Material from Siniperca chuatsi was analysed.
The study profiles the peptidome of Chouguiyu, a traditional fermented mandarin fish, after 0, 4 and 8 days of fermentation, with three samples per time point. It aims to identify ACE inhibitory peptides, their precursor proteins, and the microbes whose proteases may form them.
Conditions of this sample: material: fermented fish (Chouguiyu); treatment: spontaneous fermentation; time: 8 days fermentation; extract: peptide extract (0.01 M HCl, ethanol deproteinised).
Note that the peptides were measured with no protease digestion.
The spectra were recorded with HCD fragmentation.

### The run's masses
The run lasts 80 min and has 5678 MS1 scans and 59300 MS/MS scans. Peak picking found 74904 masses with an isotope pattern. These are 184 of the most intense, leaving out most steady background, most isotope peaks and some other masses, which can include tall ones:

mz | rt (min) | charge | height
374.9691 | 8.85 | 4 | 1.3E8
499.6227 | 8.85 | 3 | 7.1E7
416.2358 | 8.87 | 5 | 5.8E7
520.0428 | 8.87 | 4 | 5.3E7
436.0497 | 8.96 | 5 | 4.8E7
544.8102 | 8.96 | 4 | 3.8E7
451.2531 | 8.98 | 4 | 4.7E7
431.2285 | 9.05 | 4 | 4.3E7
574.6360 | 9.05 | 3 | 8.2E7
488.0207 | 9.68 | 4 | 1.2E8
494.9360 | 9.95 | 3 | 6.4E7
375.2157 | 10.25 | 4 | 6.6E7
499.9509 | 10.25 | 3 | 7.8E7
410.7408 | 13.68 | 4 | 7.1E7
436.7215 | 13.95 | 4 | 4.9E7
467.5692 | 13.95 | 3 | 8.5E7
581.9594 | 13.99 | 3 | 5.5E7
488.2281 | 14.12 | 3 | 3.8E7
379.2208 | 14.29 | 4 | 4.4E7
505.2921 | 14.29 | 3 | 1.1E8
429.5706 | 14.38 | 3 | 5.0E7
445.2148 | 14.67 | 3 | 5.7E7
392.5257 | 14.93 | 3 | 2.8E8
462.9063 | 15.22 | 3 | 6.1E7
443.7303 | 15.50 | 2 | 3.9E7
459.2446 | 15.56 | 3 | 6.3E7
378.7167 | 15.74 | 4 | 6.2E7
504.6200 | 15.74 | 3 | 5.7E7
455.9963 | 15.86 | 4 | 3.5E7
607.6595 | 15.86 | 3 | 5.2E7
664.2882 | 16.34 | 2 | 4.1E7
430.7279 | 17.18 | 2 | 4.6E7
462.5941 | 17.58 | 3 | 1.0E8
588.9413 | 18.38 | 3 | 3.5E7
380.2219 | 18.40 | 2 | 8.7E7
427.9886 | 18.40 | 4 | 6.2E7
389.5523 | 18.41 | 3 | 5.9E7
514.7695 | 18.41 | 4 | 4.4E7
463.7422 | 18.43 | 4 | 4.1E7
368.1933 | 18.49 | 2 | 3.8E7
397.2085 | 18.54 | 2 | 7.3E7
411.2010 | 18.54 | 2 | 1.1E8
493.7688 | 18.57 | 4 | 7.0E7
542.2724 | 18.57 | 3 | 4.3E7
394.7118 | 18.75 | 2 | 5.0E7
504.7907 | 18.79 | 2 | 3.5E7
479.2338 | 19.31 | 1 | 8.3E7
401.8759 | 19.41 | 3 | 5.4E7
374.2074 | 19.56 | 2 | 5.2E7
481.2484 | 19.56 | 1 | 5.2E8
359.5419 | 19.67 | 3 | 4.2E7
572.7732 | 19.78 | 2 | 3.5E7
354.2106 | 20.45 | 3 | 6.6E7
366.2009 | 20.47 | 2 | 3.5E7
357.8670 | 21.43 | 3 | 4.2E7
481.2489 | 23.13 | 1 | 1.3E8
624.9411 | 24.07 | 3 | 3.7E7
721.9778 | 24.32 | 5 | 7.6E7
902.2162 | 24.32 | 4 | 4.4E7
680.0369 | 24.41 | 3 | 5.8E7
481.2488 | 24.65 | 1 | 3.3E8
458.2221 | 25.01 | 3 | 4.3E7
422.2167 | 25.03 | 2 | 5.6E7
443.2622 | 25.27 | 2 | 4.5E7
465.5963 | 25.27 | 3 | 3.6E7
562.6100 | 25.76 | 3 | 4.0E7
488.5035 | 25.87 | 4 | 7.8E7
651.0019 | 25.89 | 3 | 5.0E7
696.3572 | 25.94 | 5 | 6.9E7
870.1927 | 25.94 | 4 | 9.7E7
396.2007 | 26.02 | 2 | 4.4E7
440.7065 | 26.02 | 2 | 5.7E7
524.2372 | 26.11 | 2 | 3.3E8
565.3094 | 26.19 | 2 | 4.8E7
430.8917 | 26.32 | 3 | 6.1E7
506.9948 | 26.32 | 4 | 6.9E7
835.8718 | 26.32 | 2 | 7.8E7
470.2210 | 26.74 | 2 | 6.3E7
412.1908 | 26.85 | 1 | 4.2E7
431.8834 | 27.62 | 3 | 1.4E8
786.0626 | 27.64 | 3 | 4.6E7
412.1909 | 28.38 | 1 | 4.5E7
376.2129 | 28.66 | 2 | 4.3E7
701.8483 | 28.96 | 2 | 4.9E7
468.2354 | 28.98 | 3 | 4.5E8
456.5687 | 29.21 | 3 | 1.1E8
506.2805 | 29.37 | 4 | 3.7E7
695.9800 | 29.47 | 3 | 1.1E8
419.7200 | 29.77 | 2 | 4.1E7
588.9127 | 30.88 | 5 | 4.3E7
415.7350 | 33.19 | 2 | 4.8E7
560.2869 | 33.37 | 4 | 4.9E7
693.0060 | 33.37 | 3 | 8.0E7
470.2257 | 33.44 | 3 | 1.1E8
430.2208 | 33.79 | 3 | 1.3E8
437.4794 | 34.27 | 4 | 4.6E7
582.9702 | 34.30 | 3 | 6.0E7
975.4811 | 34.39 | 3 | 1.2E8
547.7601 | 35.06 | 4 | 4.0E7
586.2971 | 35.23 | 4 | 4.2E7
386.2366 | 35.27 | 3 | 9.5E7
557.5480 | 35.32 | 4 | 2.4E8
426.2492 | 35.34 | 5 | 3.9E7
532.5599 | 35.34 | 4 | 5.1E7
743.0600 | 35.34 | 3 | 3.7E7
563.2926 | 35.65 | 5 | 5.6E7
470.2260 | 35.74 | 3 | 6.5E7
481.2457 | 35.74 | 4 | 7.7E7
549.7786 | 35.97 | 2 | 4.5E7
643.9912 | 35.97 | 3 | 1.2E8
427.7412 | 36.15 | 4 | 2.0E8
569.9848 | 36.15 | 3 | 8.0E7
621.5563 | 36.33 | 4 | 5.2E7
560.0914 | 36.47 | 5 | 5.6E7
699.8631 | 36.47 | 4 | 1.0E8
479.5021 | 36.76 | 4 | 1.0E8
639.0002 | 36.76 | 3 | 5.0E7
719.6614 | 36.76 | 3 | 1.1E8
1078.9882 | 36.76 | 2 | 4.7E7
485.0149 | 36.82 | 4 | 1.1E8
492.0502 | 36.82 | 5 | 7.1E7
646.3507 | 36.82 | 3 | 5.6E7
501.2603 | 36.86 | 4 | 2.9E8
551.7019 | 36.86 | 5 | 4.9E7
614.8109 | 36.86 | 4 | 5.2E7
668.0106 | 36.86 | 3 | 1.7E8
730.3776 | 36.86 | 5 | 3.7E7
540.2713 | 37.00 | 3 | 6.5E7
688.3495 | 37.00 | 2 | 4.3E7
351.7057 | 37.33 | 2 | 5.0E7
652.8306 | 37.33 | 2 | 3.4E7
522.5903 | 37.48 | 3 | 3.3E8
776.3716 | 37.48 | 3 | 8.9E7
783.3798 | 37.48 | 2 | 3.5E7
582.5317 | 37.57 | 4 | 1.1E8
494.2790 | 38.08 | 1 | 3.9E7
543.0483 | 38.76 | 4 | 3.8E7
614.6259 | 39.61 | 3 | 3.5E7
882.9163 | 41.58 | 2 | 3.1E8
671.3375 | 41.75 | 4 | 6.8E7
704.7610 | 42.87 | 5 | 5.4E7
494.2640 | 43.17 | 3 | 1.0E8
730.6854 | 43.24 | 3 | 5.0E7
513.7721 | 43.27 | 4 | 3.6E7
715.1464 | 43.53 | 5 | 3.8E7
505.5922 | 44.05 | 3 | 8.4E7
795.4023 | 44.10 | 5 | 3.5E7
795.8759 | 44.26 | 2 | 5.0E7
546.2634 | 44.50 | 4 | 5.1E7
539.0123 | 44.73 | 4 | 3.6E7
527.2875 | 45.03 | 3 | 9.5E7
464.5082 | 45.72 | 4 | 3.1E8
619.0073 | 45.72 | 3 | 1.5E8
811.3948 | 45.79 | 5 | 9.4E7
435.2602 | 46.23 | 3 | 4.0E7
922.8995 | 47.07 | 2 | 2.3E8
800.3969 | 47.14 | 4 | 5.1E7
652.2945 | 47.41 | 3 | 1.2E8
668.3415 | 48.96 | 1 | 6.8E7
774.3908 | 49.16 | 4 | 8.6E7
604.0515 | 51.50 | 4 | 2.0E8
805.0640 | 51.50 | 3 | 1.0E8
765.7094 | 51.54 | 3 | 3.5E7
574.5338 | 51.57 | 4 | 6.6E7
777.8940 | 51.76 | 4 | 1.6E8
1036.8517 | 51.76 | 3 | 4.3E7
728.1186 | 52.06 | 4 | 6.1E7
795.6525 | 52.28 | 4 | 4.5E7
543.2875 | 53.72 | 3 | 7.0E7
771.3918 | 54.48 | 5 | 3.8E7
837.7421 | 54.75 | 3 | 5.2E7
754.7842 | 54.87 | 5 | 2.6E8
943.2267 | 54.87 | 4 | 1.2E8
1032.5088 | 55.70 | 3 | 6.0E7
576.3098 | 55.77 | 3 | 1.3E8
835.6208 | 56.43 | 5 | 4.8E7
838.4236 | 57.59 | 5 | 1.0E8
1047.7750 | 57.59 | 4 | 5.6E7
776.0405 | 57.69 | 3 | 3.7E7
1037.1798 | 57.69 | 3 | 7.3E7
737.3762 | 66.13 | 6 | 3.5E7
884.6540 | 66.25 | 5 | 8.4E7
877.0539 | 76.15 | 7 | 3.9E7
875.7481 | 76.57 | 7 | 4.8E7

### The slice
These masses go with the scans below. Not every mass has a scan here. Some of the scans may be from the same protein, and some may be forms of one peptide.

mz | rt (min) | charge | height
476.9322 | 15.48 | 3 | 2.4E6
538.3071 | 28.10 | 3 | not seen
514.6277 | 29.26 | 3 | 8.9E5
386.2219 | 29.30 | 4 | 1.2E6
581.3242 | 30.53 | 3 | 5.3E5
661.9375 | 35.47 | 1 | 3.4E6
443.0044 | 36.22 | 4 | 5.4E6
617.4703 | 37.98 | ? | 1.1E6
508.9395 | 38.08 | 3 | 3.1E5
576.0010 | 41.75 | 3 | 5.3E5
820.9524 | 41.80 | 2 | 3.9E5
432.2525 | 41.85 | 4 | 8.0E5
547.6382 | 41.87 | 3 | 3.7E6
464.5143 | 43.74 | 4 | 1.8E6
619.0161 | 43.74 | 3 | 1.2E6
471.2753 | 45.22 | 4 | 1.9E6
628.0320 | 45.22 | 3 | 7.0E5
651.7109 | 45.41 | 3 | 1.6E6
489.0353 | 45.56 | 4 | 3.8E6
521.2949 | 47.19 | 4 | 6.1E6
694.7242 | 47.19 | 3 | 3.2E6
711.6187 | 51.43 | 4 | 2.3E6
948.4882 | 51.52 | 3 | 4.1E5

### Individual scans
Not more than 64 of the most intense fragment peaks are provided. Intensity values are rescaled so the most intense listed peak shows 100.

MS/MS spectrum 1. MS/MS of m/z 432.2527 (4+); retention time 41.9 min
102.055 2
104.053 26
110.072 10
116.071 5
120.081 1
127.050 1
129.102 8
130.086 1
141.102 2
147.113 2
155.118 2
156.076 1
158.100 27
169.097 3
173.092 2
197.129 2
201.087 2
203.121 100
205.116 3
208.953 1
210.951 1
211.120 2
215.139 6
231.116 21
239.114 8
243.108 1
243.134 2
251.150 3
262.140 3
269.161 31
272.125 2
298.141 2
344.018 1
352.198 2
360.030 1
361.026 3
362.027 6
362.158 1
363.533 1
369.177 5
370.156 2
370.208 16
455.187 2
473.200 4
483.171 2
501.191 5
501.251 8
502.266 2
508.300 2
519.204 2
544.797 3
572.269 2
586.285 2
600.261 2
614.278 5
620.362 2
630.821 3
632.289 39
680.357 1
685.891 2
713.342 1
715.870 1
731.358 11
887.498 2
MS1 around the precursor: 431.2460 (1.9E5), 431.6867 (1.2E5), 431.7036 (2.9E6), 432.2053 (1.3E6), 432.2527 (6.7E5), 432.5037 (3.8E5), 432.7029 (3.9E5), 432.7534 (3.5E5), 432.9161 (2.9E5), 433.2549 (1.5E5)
Best hit: LELNQIKGEVDRKLA
Reliability: fairly confident
Interpreted peaks:
887.50,y8
508.30,y9²⁺
685.89,y12²⁺
243.13,b2
620.36,y11-NH3²⁺
215.14,a2
102.06,imm(E)

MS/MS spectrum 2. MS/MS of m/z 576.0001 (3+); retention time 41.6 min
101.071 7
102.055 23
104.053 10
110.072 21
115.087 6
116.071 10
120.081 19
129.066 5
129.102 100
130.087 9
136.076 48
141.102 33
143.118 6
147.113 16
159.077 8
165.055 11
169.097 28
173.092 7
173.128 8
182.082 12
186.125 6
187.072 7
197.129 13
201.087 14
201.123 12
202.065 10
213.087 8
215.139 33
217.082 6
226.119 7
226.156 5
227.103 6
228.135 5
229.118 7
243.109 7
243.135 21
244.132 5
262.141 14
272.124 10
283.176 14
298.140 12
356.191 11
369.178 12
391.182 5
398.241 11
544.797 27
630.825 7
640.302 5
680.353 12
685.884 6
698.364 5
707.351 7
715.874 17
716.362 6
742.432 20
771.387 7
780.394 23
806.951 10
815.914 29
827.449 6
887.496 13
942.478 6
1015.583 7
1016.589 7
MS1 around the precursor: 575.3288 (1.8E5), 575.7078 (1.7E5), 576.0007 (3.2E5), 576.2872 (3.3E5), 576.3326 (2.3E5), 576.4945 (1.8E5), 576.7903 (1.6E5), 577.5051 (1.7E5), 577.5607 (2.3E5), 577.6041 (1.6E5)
The same neutral mass as scan 1, at another charge and at about the same time. Shared peaks include that scan's b2, y8 and y12²⁺.
Best hit: LELNQIKGEVDRKLA
Reliability: fairly confident
Interpreted peaks:
887.50,y8
1015.58,y9
685.88,y12²⁺
742.43,y13²⁺
806.95,y14²⁺
243.14,b2
215.14,a2
101.07,imm(Q)
102.06,imm(E)
1016.59,y9 M+1

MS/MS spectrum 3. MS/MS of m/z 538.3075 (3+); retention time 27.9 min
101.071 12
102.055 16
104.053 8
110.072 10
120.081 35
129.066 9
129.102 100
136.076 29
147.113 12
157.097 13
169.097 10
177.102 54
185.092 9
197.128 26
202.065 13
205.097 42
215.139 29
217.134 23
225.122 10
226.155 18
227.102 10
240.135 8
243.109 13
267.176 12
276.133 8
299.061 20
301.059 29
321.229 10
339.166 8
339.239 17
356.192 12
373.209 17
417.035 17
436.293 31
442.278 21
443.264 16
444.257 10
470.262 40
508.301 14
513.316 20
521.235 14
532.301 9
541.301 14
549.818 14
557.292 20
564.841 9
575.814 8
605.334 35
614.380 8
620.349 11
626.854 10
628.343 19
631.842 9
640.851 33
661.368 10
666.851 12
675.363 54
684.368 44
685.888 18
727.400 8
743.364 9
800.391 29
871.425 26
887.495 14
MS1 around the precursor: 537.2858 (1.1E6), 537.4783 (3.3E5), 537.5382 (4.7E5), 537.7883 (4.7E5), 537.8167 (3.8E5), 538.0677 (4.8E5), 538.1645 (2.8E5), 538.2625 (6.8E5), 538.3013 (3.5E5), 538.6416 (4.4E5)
Compared with scan 1, the neutral mass is about 113.08 Da lighter. Recurring here: scan 1's y8, y9²⁺ and y12²⁺.
Best hit: ELNQIKGEVDRKLA
Reliability: fairly confident
Interpreted peaks:
887.50,y8
444.26,y8²⁺
508.30,y9²⁺
564.84,y10²⁺
685.89,y12²⁺
620.35,y11-NH3²⁺
225.12,b2-H2O
339.17,b3-H2O
102.06,a1
215.14,a2
532.30,prec-H2O³⁺
101.07,imm(Q)

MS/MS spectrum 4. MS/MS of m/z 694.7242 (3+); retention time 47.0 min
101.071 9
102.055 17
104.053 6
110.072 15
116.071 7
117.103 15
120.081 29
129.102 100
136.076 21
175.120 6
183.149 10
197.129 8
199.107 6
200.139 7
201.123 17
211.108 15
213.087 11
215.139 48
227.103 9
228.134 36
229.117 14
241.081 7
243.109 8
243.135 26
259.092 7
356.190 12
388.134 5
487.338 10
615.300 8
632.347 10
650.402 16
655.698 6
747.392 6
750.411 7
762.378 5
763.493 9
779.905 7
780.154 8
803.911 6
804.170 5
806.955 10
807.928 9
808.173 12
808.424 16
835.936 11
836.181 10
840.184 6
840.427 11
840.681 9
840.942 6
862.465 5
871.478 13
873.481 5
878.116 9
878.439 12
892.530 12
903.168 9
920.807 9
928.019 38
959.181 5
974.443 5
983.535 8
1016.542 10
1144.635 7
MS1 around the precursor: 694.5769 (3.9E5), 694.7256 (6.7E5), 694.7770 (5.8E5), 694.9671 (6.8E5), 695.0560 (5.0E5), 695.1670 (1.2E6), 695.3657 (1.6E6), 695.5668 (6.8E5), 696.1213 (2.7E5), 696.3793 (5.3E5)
Best hit: VQLELNQIKGEVDRKLAE
Reliability: fairly confident
Interpreted peaks:
1016.54,y9
1144.64,y10
750.41,y13²⁺
806.96,y14²⁺
871.48,y15²⁺
928.02,y16²⁺
228.13,b2
862.47,y15-H2O²⁺
983.54,y17-NH3²⁺
211.11,b2-NH3
808.42,b7-NH3
200.14,a2
356.19,internal LNQ
101.07,imm(Q)
102.06,imm(E)

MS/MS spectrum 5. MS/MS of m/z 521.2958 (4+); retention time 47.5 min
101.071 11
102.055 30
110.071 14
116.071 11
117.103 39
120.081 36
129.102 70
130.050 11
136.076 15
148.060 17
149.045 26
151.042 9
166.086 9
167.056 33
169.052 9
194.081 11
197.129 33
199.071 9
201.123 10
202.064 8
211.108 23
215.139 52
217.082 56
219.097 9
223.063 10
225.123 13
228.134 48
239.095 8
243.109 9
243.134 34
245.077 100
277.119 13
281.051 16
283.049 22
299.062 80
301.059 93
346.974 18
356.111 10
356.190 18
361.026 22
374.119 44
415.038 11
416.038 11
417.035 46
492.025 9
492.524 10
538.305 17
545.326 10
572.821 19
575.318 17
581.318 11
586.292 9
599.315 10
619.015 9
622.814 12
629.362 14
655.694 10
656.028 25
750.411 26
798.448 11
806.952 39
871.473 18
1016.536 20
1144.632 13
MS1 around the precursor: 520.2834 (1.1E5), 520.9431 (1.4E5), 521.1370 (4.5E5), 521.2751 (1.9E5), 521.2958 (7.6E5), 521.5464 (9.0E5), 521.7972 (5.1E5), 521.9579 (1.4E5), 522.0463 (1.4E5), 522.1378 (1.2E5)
The same neutral mass as scan 4, in a different charge state. Recurring here: scan 4's b2, y9, y10, y13²⁺, y14²⁺ and y15²⁺.
Best hit: VQLELNQIKGEVDRKLAE
Reliability: confident
Interpreted peaks:
148.06,y1
219.10,y2
1016.54,y9
1144.63,y10
572.82,y10²⁺
629.36,y11²⁺
750.41,y13²⁺
806.95,y14²⁺
538.31,y14³⁺
871.47,y15²⁺
581.32,y15³⁺
619.02,y16³⁺
228.13,b2
130.05,y1-H2O
211.11,b2-NH3
356.19,internal LNQ
101.07,imm(Q)
102.06,imm(E)

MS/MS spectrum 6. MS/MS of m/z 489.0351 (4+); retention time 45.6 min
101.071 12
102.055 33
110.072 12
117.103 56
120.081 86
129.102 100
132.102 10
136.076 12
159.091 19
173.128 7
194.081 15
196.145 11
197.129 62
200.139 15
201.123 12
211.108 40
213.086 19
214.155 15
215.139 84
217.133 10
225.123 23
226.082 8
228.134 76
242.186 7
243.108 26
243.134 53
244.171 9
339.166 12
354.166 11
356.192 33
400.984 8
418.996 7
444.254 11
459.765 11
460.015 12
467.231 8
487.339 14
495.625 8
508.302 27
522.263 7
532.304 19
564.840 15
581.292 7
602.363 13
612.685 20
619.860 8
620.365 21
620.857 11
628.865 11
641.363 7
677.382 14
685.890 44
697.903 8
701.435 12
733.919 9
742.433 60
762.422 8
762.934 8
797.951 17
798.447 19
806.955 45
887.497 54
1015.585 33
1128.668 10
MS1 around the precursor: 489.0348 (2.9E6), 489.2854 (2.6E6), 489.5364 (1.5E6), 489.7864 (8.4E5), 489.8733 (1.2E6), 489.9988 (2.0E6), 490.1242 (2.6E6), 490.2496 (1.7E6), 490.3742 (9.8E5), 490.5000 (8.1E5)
Compared with scan 4, this peptide measures about 129.04 Da lighter. The peaks in common include that scan's b2. Moved by the same mass, divided by the ion's charge: scan 4's y9 to 887.50 (y8 here), y10 to 1015.59 (y9 here), y13²⁺ to 685.89 (y12²⁺ here), y14²⁺ to 742.43 (y13²⁺ here), y15²⁺ to 806.96 (y14²⁺ here).
Best hit: VQLELNQIKGEVDRKLA
Reliability: confident
Interpreted peaks:
487.34,y4
244.17,y4²⁺
602.36,y5
701.44,y6
887.50,y8
444.25,y8²⁺
1015.59,y9
508.30,y9²⁺
1128.67,y10
564.84,y10²⁺
628.87,y11²⁺
685.89,y12²⁺
742.43,y13²⁺
806.96,y14²⁺
228.13,b2
619.86,y11-H2O²⁺
620.37,y11-NH3²⁺
677.38,y12-NH3²⁺
733.92,y13-NH3²⁺
797.95,y14-H2O²⁺
798.45,y14-NH3²⁺
211.11,b2-NH3
200.14,a2
356.19,internal LNQ
101.07,imm(Q)
102.06,imm(E)

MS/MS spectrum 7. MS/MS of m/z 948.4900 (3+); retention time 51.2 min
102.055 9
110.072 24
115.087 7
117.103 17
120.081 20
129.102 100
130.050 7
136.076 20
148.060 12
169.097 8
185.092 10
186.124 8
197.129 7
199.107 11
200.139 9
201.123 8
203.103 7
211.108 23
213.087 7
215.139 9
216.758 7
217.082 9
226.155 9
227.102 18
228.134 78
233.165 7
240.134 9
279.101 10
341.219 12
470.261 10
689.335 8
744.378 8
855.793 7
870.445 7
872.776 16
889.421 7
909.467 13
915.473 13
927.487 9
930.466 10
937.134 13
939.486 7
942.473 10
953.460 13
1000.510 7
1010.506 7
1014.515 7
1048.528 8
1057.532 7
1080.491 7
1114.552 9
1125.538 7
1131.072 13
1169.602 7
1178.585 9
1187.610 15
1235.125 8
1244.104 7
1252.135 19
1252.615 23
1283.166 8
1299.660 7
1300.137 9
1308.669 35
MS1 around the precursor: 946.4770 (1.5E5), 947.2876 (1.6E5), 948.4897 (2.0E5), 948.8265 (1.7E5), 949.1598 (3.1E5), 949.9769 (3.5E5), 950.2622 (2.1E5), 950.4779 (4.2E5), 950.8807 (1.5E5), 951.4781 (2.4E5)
Compared with scan 5, the neutral mass is about 761.29 Da heavier. The peaks in common include that scan's b2 and y1. Shifted by that mass, divided by the ion's charge: that scan's y10²⁺ to 953.46 (y16²⁺ here), y13²⁺ to 1131.07 (y19²⁺ here), y14²⁺ to 1187.61 (y20²⁺ here), y15²⁺ to 1252.14 (y21²⁺ here), y16³⁺ to 872.78 (y22³⁺ here).
Best hit: VQLELNQIKGEVDRKLAEKDEEME
Reliability: fairly confident
Interpreted peaks:
148.06,y1
279.10,y2
689.34,y11²⁺
889.42,y15²⁺
953.46,y16²⁺
1131.07,y19²⁺
1187.61,y20²⁺
1252.14,y21²⁺
1308.67,y22²⁺
872.78,y22³⁺
228.13,b2
341.22,b3
470.26,b4
1283.17,b22²⁺
130.05,y1-H2O
1178.59,y20-H2O²⁺
1299.66,y22-H2O²⁺
1300.14,y22-NH3²⁺
211.11,b2-NH3
200.14,a2
942.47,prec-H2O³⁺
102.06,imm(E)

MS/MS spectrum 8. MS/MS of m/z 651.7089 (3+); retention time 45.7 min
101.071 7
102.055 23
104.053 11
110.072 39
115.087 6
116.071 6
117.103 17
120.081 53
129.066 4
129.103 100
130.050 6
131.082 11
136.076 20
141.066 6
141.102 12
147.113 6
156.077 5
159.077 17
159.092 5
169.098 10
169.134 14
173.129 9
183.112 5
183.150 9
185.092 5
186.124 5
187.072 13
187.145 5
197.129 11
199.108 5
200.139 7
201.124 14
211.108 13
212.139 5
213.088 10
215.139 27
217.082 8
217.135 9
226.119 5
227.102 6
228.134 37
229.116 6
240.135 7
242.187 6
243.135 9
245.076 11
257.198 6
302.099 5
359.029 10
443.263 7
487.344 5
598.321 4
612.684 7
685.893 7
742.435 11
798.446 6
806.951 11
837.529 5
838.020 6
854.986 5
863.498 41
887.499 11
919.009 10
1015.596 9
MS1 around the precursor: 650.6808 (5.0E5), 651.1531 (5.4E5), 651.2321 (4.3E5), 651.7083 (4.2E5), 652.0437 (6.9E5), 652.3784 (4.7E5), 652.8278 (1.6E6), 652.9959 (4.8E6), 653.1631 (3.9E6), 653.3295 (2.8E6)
Same neutral mass as scan 6, in a different charge state and at about the same time. Shared peaks include that scan's b2, y8, y9, y12²⁺, y13²⁺ and y14²⁺.
Best hit: VQLELNQIKGEVDRKLA
Reliability: fairly confident
Interpreted peaks:
887.50,y8
1015.60,y9
685.89,y12²⁺
742.44,y13²⁺
806.95,y14²⁺
863.50,y15²⁺
228.13,b2
798.45,y14-NH3²⁺
854.99,y15-NH3²⁺
919.01,y16-NH3²⁺
211.11,b2-NH3
200.14,a2
101.07,imm(Q)
102.06,imm(E)

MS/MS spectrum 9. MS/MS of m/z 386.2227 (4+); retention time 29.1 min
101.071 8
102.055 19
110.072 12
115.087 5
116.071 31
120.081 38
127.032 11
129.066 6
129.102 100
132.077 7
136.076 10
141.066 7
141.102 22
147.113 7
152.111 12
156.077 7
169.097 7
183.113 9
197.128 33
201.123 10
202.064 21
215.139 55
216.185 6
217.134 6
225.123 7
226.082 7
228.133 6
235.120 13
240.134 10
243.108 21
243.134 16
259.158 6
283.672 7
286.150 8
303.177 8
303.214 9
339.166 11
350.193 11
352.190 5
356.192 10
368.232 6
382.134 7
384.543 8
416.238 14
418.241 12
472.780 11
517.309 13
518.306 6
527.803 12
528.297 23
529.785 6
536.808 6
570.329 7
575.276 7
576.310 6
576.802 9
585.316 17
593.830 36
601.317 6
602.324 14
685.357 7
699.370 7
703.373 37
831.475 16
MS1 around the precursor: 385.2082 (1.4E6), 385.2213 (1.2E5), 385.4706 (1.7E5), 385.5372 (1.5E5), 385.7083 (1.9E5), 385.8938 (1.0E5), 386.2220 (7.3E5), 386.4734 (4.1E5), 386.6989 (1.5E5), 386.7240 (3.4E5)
Compared with scan 2, this peptide measures about 184.12 Da lighter. Recurring here: scan 2's b2. Shifted by that mass, divided by the ion's charge: that scan's y8 to 703.37 (y6 here), y9 to 831.48 (y7 here), y12²⁺ to 593.83 (y10²⁺ here).
Best hit: LELNQIKGEVDRK
Reliability: confident
Interpreted peaks:
147.11,y1
303.21,y2
152.11,y2²⁺
418.24,y3
517.31,y4
259.16,y4²⁺
703.37,y6
352.19,y6²⁺
831.48,y7
416.24,y7²⁺
472.78,y8²⁺
536.81,y9²⁺
593.83,y10²⁺
243.13,b2
129.10,y1-H2O
685.36,y6-H2O
527.80,y9-H2O²⁺
528.30,y9-NH3²⁺
585.32,y10-NH3²⁺
225.12,b2-H2O
215.14,a2
356.19,internal LNQ
101.07,imm(Q)
102.06,imm(E)

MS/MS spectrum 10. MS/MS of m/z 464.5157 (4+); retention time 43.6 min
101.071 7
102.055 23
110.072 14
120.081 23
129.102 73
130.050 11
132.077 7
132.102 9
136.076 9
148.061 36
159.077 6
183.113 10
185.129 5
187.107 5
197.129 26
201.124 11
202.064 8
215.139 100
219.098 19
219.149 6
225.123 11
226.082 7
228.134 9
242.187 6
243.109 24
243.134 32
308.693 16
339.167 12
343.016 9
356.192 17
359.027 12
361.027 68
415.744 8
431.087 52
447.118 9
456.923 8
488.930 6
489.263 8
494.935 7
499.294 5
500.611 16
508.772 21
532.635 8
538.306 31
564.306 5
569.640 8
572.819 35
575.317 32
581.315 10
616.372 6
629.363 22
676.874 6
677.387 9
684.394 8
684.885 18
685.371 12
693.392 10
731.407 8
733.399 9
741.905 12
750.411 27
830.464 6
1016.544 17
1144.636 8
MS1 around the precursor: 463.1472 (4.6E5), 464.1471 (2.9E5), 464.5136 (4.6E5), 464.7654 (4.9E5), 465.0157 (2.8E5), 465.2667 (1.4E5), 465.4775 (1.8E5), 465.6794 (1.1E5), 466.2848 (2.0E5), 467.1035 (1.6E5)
Compared with scan 1, this peptide measures about 129.05 Da heavier. Recurring here: scan 1's b2. Moved by the same mass, divided by the ion's charge: that scan's y8 to 1016.54 (y9 here), y9²⁺ to 572.82 (y10²⁺ here), y12²⁺ to 750.41 (y13²⁺ here).
Best hit: LELNQIKGEVDRKLAE
Reliability: confident
Interpreted peaks:
148.06,y1
219.10,y2
616.37,y5
308.69,y5²⁺
731.41,y6
830.46,y7
415.74,y7²⁺
1016.54,y9
508.77,y9²⁺
1144.64,y10
572.82,y10²⁺
629.36,y11²⁺
693.39,y12²⁺
750.41,y13²⁺
500.61,y13³⁺
538.31,y14³⁺
581.32,y15³⁺
243.13,b2
130.05,y1-H2O
564.31,y10-NH3²⁺
684.39,y12-H2O²⁺
684.89,y12-NH3²⁺
741.91,y13-NH3²⁺
225.12,b2-H2O
215.14,a2
185.13,internal LA
228.13,internal LN
242.19,internal IK
243.11,internal NQ
356.19,internal LNQ
101.07,imm(Q)
102.06,imm(E)

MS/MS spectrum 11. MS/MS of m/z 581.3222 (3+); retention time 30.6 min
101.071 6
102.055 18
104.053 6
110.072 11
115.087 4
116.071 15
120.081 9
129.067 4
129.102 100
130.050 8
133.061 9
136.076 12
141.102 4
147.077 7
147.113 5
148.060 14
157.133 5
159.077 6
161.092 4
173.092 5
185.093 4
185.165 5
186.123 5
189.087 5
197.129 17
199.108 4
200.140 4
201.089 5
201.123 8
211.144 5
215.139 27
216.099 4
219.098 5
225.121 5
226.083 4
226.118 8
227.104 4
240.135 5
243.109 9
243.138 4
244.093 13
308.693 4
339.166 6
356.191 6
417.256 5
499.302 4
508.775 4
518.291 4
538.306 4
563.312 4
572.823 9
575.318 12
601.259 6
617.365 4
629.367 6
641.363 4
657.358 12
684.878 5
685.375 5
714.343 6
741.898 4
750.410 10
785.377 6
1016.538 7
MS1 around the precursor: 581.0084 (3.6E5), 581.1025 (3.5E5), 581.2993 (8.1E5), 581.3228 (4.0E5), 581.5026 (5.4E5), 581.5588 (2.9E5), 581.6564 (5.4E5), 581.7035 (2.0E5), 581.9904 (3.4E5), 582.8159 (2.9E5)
Relative to scan 10, this peptide measures about 113.09 Da lighter. Shared peaks include that scan's y2, y5²⁺, y9, y9²⁺, y10²⁺, y11²⁺, y13²⁺ and y14³⁺.
Best hit: ELNQIKGEVDRKLAE
Reliability: confident
Interpreted peaks:
148.06,y1
219.10,y2
308.69,y5²⁺
1016.54,y9
508.78,y9²⁺
572.82,y10²⁺
629.37,y11²⁺
750.41,y13²⁺
538.31,y14³⁺
243.14,b2
130.05,y1-H2O
201.09,y2-H2O
684.88,y12-NH3²⁺
741.90,y13-NH3²⁺
225.12,b2-H2O
339.17,b3-H2O
102.06,a1
215.14,a2
575.32,prec-H2O³⁺
356.19,internal LNQ
499.30,internal VDRK
101.07,imm(Q)
685.38,y12-NH3²⁺ M+1

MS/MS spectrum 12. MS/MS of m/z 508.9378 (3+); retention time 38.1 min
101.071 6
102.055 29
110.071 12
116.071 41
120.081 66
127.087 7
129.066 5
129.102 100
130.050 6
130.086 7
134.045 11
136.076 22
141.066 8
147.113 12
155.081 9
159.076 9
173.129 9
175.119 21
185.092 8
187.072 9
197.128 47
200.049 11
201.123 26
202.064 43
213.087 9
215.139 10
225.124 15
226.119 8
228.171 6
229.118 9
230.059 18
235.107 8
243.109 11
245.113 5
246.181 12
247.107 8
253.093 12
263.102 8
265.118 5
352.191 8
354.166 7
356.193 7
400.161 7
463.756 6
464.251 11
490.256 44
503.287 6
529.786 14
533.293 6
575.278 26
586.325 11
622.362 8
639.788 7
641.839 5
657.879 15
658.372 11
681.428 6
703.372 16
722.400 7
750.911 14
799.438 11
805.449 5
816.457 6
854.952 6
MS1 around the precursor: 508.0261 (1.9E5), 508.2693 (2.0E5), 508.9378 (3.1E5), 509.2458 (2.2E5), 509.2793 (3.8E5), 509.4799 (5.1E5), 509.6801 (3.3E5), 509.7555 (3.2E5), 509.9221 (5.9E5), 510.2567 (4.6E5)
Best hit: [Gln->pyro-Glu]-QLELNQIKGEVDR
Reliability: confident
Interpreted peaks:
175.12,y1
575.28,y5
703.37,y6
352.19,y6²⁺
816.46,y7
529.79,y9²⁺
586.33,y10²⁺
225.12,b2
354.17,b3
799.44,y7-NH3
463.76,y8-H2O²⁺
464.25,y8-NH3²⁺
641.84,y11-H2O²⁺
197.13,a2
356.19,internal LNQ
101.07,imm(Q)
102.06,imm(E)

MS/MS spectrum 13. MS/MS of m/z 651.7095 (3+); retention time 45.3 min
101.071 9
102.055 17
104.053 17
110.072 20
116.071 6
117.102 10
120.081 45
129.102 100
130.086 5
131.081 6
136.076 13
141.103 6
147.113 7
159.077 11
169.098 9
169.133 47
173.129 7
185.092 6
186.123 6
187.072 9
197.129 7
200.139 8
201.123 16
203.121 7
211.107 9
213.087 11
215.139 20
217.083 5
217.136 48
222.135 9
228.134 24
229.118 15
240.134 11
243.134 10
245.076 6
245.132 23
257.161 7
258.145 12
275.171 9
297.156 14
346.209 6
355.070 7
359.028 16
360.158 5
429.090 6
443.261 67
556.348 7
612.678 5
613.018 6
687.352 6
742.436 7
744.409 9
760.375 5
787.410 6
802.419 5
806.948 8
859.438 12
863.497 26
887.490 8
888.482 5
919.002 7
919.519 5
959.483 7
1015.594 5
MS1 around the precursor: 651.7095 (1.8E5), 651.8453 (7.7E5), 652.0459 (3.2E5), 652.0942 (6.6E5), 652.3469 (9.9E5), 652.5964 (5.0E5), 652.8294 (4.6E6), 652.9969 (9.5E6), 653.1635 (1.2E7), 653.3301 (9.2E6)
The same precursor as scan 8 and at about the same time. The peaks in common include that scan's b2, y8, y9, y13²⁺, y14²⁺ and y15²⁺.
Best hit: VQLELNQIKGEVDRKLA
Reliability: fairly confident
Interpreted peaks:
887.49,y8
1015.59,y9
742.44,y13²⁺
806.95,y14²⁺
863.50,y15²⁺
228.13,b2
919.00,y16-NH3²⁺
211.11,b2-NH3
200.14,a2
101.07,imm(Q)
102.06,imm(E)

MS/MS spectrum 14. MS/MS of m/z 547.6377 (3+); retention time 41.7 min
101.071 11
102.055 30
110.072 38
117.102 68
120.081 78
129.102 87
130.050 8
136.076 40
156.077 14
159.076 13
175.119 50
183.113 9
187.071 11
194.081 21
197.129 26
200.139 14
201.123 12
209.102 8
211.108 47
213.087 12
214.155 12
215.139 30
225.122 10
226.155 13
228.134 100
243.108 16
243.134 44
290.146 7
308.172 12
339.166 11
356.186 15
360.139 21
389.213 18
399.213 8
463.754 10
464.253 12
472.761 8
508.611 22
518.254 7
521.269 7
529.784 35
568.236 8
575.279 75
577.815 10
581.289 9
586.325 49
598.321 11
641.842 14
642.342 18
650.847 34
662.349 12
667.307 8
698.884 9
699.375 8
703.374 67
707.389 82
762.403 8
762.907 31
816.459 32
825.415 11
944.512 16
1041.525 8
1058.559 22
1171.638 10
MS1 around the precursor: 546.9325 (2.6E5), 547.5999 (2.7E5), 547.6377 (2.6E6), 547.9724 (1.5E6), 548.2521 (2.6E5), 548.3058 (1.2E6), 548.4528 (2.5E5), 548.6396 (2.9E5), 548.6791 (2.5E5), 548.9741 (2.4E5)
Compared with scan 8, this peptide measures about 312.21 Da lighter. The peaks in common include that scan's b2. Shifted by that mass, divided by the ion's charge: scan 8's y8 to 575.28 (y5 here), y9 to 703.37 (y6 here), y12²⁺ to 529.78 (y9²⁺ here), y13²⁺ to 586.33 (y10²⁺ here), y14²⁺ to 650.85 (y11²⁺ here).
Best hit: VQLELNQIKGEVDR
Reliability: confident
Interpreted peaks:
175.12,y1
290.15,y2
389.21,y3
518.25,y4
575.28,y5
703.37,y6
816.46,y7
944.51,y8
472.76,y8²⁺
1058.56,y9
529.78,y9²⁺
1171.64,y10
586.33,y10²⁺
650.85,y11²⁺
707.39,y12²⁺
228.13,b2
463.75,y8-H2O²⁺
464.25,y8-NH3²⁺
1041.53,y9-NH3
521.27,y9-NH3²⁺
577.82,y10-NH3²⁺
641.84,y11-H2O²⁺
762.91,y13-NH3²⁺
211.11,b2-NH3
200.14,a2
159.08,internal GE-CO
187.07,internal GE
215.14,internal LE-CO
225.12,internal LE-H2O
243.11,internal NQ
243.13,internal LE
101.07,imm(Q)
102.06,imm(E)
642.34,y11-H2O²⁺ M+1

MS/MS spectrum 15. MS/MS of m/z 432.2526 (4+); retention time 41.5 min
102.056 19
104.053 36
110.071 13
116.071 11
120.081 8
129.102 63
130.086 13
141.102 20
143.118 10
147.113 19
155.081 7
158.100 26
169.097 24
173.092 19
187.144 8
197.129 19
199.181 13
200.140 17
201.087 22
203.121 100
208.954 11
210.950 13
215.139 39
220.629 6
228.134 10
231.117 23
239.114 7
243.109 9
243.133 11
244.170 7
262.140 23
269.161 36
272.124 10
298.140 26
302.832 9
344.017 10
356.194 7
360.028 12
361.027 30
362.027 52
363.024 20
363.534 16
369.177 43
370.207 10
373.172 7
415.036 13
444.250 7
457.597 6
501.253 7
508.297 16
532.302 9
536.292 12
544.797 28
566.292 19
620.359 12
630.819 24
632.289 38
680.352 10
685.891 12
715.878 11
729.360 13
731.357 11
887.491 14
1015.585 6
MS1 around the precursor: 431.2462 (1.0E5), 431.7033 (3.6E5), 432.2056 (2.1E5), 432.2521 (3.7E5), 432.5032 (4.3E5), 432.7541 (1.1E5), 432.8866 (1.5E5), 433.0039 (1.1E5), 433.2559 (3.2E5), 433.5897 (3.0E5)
The same precursor as scan 1 and at about the same time. Recurring here: that scan's b2, y8, y9²⁺ and y12²⁺.
Best hit: LELNQIKGEVDRKLA
Reliability: fairly confident
Interpreted peaks:
244.17,y4²⁺
887.49,y8
444.25,y8²⁺
1015.59,y9
508.30,y9²⁺
685.89,y12²⁺
457.60,y12³⁺
243.13,b2
620.36,y11-NH3²⁺
215.14,a2
102.06,imm(E)

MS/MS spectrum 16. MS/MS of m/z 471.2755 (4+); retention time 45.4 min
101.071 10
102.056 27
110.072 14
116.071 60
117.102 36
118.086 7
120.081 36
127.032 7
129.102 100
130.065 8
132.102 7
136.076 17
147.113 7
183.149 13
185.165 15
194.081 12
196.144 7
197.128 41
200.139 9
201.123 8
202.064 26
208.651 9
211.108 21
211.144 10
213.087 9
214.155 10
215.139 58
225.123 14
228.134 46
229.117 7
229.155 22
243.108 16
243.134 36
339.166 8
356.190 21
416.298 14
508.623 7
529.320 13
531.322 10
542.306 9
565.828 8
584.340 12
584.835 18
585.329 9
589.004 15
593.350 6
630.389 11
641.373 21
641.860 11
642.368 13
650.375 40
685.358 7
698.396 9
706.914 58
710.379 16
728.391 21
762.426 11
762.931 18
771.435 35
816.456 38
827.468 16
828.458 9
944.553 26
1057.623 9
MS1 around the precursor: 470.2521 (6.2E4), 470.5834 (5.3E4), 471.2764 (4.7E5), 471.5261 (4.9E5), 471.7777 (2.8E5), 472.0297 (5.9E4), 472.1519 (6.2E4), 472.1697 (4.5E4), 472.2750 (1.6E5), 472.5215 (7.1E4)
Against scan 8, this peptide measures about 71.03 Da lighter. The peaks in common include that scan's b2. Moved by the same mass, divided by the ion's charge: that scan's y8 to 816.46 (y7 here), y9 to 944.55 (y8 here), y12²⁺ to 650.38 (y11²⁺ here), y13²⁺ to 706.91 (y12²⁺ here), y14²⁺ to 771.44 (y13²⁺ here).
Best hit: VQLELNQIKGEVDRKL
Reliability: confident
Interpreted peaks:
132.10,y1
416.30,y3
208.65,y3²⁺
531.32,y4
630.39,y5
816.46,y7
944.55,y8
1057.62,y9
529.32,y9²⁺
593.35,y10²⁺
650.38,y11²⁺
706.91,y12²⁺
771.44,y13²⁺
228.13,b2
584.84,y10-NH3²⁺
641.37,y11-H2O²⁺
641.86,y11-NH3²⁺
698.40,y12-NH3²⁺
762.43,y13-H2O²⁺
762.93,y13-NH3²⁺
211.11,b2-NH3
200.14,a2
356.19,internal LNQ
101.07,imm(Q)
102.06,imm(E)

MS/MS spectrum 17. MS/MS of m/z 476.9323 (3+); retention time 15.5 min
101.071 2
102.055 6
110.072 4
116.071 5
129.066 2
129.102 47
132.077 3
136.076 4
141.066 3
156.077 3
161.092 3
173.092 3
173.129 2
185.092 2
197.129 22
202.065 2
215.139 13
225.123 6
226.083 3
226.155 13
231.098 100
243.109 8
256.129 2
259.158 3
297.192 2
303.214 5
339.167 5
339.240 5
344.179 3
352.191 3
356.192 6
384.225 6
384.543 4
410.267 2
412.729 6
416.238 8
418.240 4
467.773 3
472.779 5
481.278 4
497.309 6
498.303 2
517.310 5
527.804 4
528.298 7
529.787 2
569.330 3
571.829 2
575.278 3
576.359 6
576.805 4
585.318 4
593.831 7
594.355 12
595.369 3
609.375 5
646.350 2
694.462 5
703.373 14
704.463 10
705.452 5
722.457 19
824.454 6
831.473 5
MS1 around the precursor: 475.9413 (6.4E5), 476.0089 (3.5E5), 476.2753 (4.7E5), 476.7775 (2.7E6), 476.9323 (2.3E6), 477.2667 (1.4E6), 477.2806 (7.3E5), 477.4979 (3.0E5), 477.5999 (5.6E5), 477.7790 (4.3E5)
Compared with scan 9, this peptide measures about 113.09 Da lighter. The peaks in common include that scan's y4, y4²⁺, y6, y6²⁺, y7, y7²⁺, y8²⁺ and y10²⁺.
Best hit: ELNQIKGEVDRK
Reliability: confident
Interpreted peaks:
303.21,y2
418.24,y3
517.31,y4
259.16,y4²⁺
646.35,y5
703.37,y6
352.19,y6²⁺
831.47,y7
416.24,y7²⁺
472.78,y8²⁺
593.83,y10²⁺
129.10,y1-H2O
527.80,y9-H2O²⁺
528.30,y9-NH3²⁺
585.32,y10-NH3²⁺
225.12,b2-H2O
339.17,b3-H2O
102.06,a1
215.14,a2
356.19,internal LNQ
101.07,imm(Q)

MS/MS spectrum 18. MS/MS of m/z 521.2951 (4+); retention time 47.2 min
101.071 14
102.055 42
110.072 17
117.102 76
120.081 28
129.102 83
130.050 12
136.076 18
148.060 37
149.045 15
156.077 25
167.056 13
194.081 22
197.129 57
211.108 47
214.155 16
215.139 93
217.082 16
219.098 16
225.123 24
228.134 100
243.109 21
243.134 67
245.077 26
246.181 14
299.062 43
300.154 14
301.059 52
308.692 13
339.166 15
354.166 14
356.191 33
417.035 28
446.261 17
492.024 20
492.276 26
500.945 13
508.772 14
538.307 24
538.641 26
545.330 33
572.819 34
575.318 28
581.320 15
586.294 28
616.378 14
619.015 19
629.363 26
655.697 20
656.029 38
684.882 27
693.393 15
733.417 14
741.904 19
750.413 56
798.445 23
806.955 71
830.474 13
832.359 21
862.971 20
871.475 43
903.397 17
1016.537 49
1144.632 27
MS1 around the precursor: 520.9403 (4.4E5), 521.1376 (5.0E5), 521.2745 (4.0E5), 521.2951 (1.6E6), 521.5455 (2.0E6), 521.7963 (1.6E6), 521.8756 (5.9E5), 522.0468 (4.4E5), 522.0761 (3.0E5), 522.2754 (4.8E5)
Same neutral mass as scan 4, in a different charge state and at about the same time. The peaks in common include scan 4's b2, y9, y10, y13²⁺, y14²⁺ and y15²⁺.
Best hit: VQLELNQIKGEVDRKLAE
Reliability: confident
Interpreted peaks:
148.06,y1
219.10,y2
616.38,y5
308.69,y5²⁺
830.47,y7
1016.54,y9
508.77,y9²⁺
1144.63,y10
572.82,y10²⁺
629.36,y11²⁺
693.39,y12²⁺
750.41,y13²⁺
806.96,y14²⁺
538.31,y14³⁺
871.48,y15²⁺
581.32,y15³⁺
619.02,y16³⁺
228.13,b2
130.05,y1-H2O
684.88,y12-NH3²⁺
741.90,y13-NH3²⁺
798.45,y14-NH3²⁺
862.97,y15-NH3²⁺
211.11,b2-NH3
356.19,internal LNQ
101.07,imm(Q)
102.06,imm(E)
538.64,y14³⁺ M+1

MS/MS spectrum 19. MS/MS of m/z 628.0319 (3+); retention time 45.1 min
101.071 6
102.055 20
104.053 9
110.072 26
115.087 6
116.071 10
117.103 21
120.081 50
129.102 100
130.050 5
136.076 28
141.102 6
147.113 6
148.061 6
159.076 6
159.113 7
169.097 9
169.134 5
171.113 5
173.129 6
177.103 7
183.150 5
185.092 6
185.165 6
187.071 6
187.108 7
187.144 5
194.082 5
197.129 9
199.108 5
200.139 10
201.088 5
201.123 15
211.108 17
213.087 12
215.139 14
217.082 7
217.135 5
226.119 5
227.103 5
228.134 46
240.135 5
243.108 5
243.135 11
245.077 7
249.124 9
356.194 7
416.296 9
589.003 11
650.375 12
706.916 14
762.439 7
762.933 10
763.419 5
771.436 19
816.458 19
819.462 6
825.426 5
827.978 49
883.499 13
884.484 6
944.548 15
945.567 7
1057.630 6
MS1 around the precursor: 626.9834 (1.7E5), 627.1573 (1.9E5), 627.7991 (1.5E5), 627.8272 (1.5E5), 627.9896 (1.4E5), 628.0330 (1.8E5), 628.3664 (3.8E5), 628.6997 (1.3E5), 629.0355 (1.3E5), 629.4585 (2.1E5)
The same neutral mass as scan 16, at another charge and at about the same time. Recurring here: scan 16's b2, y3, y7, y8, y9, y11²⁺, y12²⁺ and y13²⁺.
Best hit: VQLELNQIKGEVDRKL
Reliability: confident
Interpreted peaks:
416.30,y3
816.46,y7
944.55,y8
1057.63,y9
650.38,y11²⁺
706.92,y12²⁺
771.44,y13²⁺
827.98,y14²⁺
228.13,b2
762.44,y13-H2O²⁺
819.46,y14-NH3²⁺
883.50,y15-NH3²⁺
211.11,b2-NH3
200.14,a2
356.19,internal LNQ
101.07,imm(Q)
102.06,imm(E)

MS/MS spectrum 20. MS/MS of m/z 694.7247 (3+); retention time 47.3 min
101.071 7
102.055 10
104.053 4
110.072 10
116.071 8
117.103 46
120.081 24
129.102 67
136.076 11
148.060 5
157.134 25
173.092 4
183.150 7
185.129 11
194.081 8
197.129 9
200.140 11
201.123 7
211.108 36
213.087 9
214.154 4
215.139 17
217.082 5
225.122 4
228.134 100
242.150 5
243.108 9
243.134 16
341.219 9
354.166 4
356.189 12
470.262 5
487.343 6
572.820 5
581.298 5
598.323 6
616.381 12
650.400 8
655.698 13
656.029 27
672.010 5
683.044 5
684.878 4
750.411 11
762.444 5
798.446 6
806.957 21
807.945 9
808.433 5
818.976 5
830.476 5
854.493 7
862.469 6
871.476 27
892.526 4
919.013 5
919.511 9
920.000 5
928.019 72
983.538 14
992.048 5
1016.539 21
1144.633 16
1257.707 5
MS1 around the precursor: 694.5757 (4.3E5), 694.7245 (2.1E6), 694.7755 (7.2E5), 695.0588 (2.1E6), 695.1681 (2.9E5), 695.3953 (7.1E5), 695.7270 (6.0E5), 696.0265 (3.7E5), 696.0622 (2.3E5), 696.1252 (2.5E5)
Same neutral mass as scan 18, at another charge and at about the same time. Recurring here: scan 18's y5, y7, y9, y10, y10²⁺, y13²⁺, y14²⁺ and y15²⁺.
Best hit: VQLELNQIKGEVDRKLAE
Reliability: confident
Interpreted peaks:
148.06,y1
616.38,y5
830.48,y7
1016.54,y9
1144.63,y10
572.82,y10²⁺
1257.71,y11
750.41,y13²⁺
806.96,y14²⁺
871.48,y15²⁺
928.02,y16²⁺
992.05,y17²⁺
228.13,b2
341.22,b3
470.26,b4
684.88,y12-NH3²⁺
798.45,y14-NH3²⁺
862.47,y15-H2O²⁺
919.01,y16-H2O²⁺
919.51,y16-NH3²⁺
983.54,y17-NH3²⁺
211.11,b2-NH3
200.14,a2
157.13,internal LA-CO
185.13,internal LA
214.15,internal QL-CO
215.14,internal LE-CO
225.12,internal LE-H2O
242.15,internal QL
243.11,internal NQ
243.13,internal LE
101.07,imm(Q)
102.06,imm(E)

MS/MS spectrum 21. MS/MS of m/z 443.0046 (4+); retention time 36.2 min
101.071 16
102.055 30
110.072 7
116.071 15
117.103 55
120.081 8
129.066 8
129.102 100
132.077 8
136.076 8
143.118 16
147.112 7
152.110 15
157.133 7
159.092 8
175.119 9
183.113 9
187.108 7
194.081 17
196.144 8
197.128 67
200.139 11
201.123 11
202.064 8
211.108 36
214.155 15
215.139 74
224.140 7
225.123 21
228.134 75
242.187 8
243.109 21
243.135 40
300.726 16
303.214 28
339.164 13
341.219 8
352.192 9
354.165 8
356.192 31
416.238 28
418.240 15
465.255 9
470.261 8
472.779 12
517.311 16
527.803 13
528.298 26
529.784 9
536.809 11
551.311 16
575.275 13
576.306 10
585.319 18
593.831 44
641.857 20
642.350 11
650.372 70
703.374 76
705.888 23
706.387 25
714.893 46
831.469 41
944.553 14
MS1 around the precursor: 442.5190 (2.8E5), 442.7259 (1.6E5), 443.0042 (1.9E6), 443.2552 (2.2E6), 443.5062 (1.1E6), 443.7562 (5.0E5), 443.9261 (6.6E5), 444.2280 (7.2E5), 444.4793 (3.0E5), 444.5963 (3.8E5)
Against scan 16, this peptide measures about 113.08 Da lighter. Shared peaks include that scan's b2. Moved by the same mass, divided by the ion's charge: scan 16's y3 to 303.21 (y2 here), y3²⁺ to 152.11 (y2²⁺ here), y4 to 418.24 (y3 here), y5 to 517.31 (y4 here), y7 to 703.37 (y6 here).
Best hit: VQLELNQIKGEVDRK
Reliability: confident
Interpreted peaks:
147.11,y1
303.21,y2
152.11,y2²⁺
418.24,y3
517.31,y4
703.37,y6
352.19,y6²⁺
831.47,y7
416.24,y7²⁺
944.55,y8
472.78,y8²⁺
536.81,y9²⁺
593.83,y10²⁺
650.37,y11²⁺
714.89,y12²⁺
228.13,b2
341.22,b3
470.26,b4
129.10,y1-H2O
527.80,y9-H2O²⁺
528.30,y9-NH3²⁺
585.32,y10-NH3²⁺
641.86,y11-NH3²⁺
705.89,y12-H2O²⁺
706.39,y12-NH3²⁺
211.11,b2-NH3
200.14,a2
215.14,internal LE-CO
225.12,internal LE-H2O
242.19,internal IK
243.11,internal NQ
243.14,internal LE
356.19,internal LNQ
101.07,imm(Q)
102.06,imm(E)

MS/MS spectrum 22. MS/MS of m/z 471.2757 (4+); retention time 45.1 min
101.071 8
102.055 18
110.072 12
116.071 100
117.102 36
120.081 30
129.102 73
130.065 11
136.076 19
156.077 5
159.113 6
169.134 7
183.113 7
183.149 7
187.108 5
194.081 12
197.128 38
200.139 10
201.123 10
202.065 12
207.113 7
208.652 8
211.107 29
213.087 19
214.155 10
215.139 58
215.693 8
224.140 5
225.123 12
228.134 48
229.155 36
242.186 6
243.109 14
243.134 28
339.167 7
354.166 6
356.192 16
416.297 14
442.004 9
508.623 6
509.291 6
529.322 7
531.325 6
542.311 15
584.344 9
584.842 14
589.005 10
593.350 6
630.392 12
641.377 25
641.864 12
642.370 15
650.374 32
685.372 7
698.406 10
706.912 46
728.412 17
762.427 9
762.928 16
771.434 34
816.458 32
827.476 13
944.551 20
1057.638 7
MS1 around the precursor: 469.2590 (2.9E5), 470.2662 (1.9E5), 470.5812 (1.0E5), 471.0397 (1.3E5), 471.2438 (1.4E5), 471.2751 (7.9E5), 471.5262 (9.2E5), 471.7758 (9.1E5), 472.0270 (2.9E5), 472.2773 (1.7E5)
Same neutral mass as scan 19, at another charge and at about the same time. The peaks in common include scan 19's b2, y3, y7, y8, y9, y11²⁺, y12²⁺ and y13²⁺.
Best hit: VQLELNQIKGEVDRKL
Reliability: confident
Interpreted peaks:
416.30,y3
208.65,y3²⁺
531.33,y4
630.39,y5
816.46,y7
944.55,y8
1057.64,y9
529.32,y9²⁺
593.35,y10²⁺
650.37,y11²⁺
706.91,y12²⁺
771.43,y13²⁺
228.13,b2
242.19,y2-H2O
584.34,y10-H2O²⁺
584.84,y10-NH3²⁺
641.86,y11-NH3²⁺
698.41,y12-NH3²⁺
762.43,y13-H2O²⁺
762.93,y13-NH3²⁺
211.11,b2-NH3
200.14,a2
356.19,internal LNQ
101.07,imm(Q)
102.06,imm(E)
642.37,y11-NH3²⁺ M+1

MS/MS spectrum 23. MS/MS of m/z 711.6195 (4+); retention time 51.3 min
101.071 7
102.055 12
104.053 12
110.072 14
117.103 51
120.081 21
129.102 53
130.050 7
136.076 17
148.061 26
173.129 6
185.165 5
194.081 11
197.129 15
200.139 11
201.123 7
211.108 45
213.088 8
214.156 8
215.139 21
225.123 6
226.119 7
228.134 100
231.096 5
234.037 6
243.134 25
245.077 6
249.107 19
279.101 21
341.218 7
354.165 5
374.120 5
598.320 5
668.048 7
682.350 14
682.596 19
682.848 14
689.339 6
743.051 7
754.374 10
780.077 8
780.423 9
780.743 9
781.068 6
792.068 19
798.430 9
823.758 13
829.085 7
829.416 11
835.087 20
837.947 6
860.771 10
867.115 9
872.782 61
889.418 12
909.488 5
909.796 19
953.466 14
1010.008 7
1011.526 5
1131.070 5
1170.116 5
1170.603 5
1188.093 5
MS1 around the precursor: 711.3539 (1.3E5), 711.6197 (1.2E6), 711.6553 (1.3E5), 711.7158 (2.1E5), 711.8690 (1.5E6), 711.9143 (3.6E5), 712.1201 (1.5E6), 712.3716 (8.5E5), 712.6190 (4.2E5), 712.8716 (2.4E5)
The same neutral mass as scan 7, in a different charge state and at about the same time. Recurring here: scan 7's b3, y1, y2, y11²⁺, y15²⁺, y16²⁺, y19²⁺ and y22³⁺.
Best hit: VQLELNQIKGEVDRKLAEKDEEME
Reliability: fairly confident
Interpreted peaks:
148.06,y1
279.10,y2
689.34,y11²⁺
889.42,y15²⁺
953.47,y16²⁺
1010.01,y17²⁺
1131.07,y19²⁺
754.37,y19³⁺
792.07,y20³⁺
835.09,y21³⁺
872.78,y22³⁺
228.13,b2
341.22,b3
130.05,y1-H2O
211.11,b2-NH3
200.14,a2
215.14,internal LE-CO
225.12,internal LE-H2O
243.13,internal LE
245.08,internal DE
374.12,internal DEE
101.07,imm(Q)
102.06,imm(E)
104.05,imm(M)

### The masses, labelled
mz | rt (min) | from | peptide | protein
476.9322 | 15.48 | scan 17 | ELNQIKGEVDRK | Fast skeletal muscle myosin heavy chain isoform 3 (G0YU50)
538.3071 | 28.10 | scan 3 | ELNQIKGEVDRKLA | Fast skeletal muscle myosin heavy chain isoform 3 (G0YU50)
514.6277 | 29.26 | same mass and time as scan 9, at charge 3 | LELNQIKGEVDRK | Fast skeletal muscle myosin heavy chain isoform 3 (G0YU50)
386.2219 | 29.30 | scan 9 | LELNQIKGEVDRK | Fast skeletal muscle myosin heavy chain isoform 3 (G0YU50)
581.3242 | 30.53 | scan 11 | ELNQIKGEVDRKLAE | Fast skeletal muscle myosin heavy chain isoform 3 (G0YU50)
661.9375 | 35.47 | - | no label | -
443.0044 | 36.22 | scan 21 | VQLELNQIKGEVDRK | Fast skeletal muscle myosin heavy chain isoform 3 (G0YU50)
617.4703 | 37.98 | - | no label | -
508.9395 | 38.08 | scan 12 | [Gln->pyro-Glu]-QLELNQIKGEVDR | Fast skeletal muscle myosin heavy chain isoform 3 (G0YU50)
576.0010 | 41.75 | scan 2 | LELNQIKGEVDRKLA | Fast skeletal muscle myosin heavy chain isoform 3 (G0YU50)
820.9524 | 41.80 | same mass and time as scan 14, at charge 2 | VQLELNQIKGEVDR | Fast skeletal muscle myosin heavy chain isoform 3 (G0YU50)
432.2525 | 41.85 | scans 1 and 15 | LELNQIKGEVDRKLA | Fast skeletal muscle myosin heavy chain isoform 3 (G0YU50)
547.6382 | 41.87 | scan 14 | VQLELNQIKGEVDR | Fast skeletal muscle myosin heavy chain isoform 3 (G0YU50)
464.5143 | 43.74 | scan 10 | LELNQIKGEVDRKLAE | Fast skeletal muscle myosin heavy chain isoform 3 (G0YU50)
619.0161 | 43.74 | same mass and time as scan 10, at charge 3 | LELNQIKGEVDRKLAE | Fast skeletal muscle myosin heavy chain isoform 3 (G0YU50)
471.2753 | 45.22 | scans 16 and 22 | VQLELNQIKGEVDRKL | Fast skeletal muscle myosin heavy chain isoform 3 (G0YU50)
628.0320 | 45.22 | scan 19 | VQLELNQIKGEVDRKL | Fast skeletal muscle myosin heavy chain isoform 3 (G0YU50)
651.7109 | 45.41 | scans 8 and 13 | VQLELNQIKGEVDRKLA | Fast skeletal muscle myosin heavy chain isoform 3 (G0YU50)
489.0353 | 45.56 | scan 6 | VQLELNQIKGEVDRKLA | Fast skeletal muscle myosin heavy chain isoform 3 (G0YU50)
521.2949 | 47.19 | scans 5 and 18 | VQLELNQIKGEVDRKLAE | Fast skeletal muscle myosin heavy chain isoform 3 (G0YU50)
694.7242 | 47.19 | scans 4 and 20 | VQLELNQIKGEVDRKLAE | Fast skeletal muscle myosin heavy chain isoform 3 (G0YU50)
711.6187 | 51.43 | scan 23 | VQLELNQIKGEVDRKLAEKDEEME | Fast skeletal muscle myosin heavy chain isoform 3 (G0YU50)
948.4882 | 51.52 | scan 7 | VQLELNQIKGEVDRKLAEKDEEME | Fast skeletal muscle myosin heavy chain isoform 3 (G0YU50)

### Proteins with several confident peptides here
- Scans 1, 2, 3, 4, 5, 6, 7, 8, 9, 10, 11, 12, 13, 14, 15, 16, 17, 18, 19, 20, 21, 22 and 23: 13 peptides of Fast skeletal muscle myosin heavy chain isoform 3 (G0YU50, Siniperca chuatsi). These scans cover residues 1564-1587 of its 1937 residues.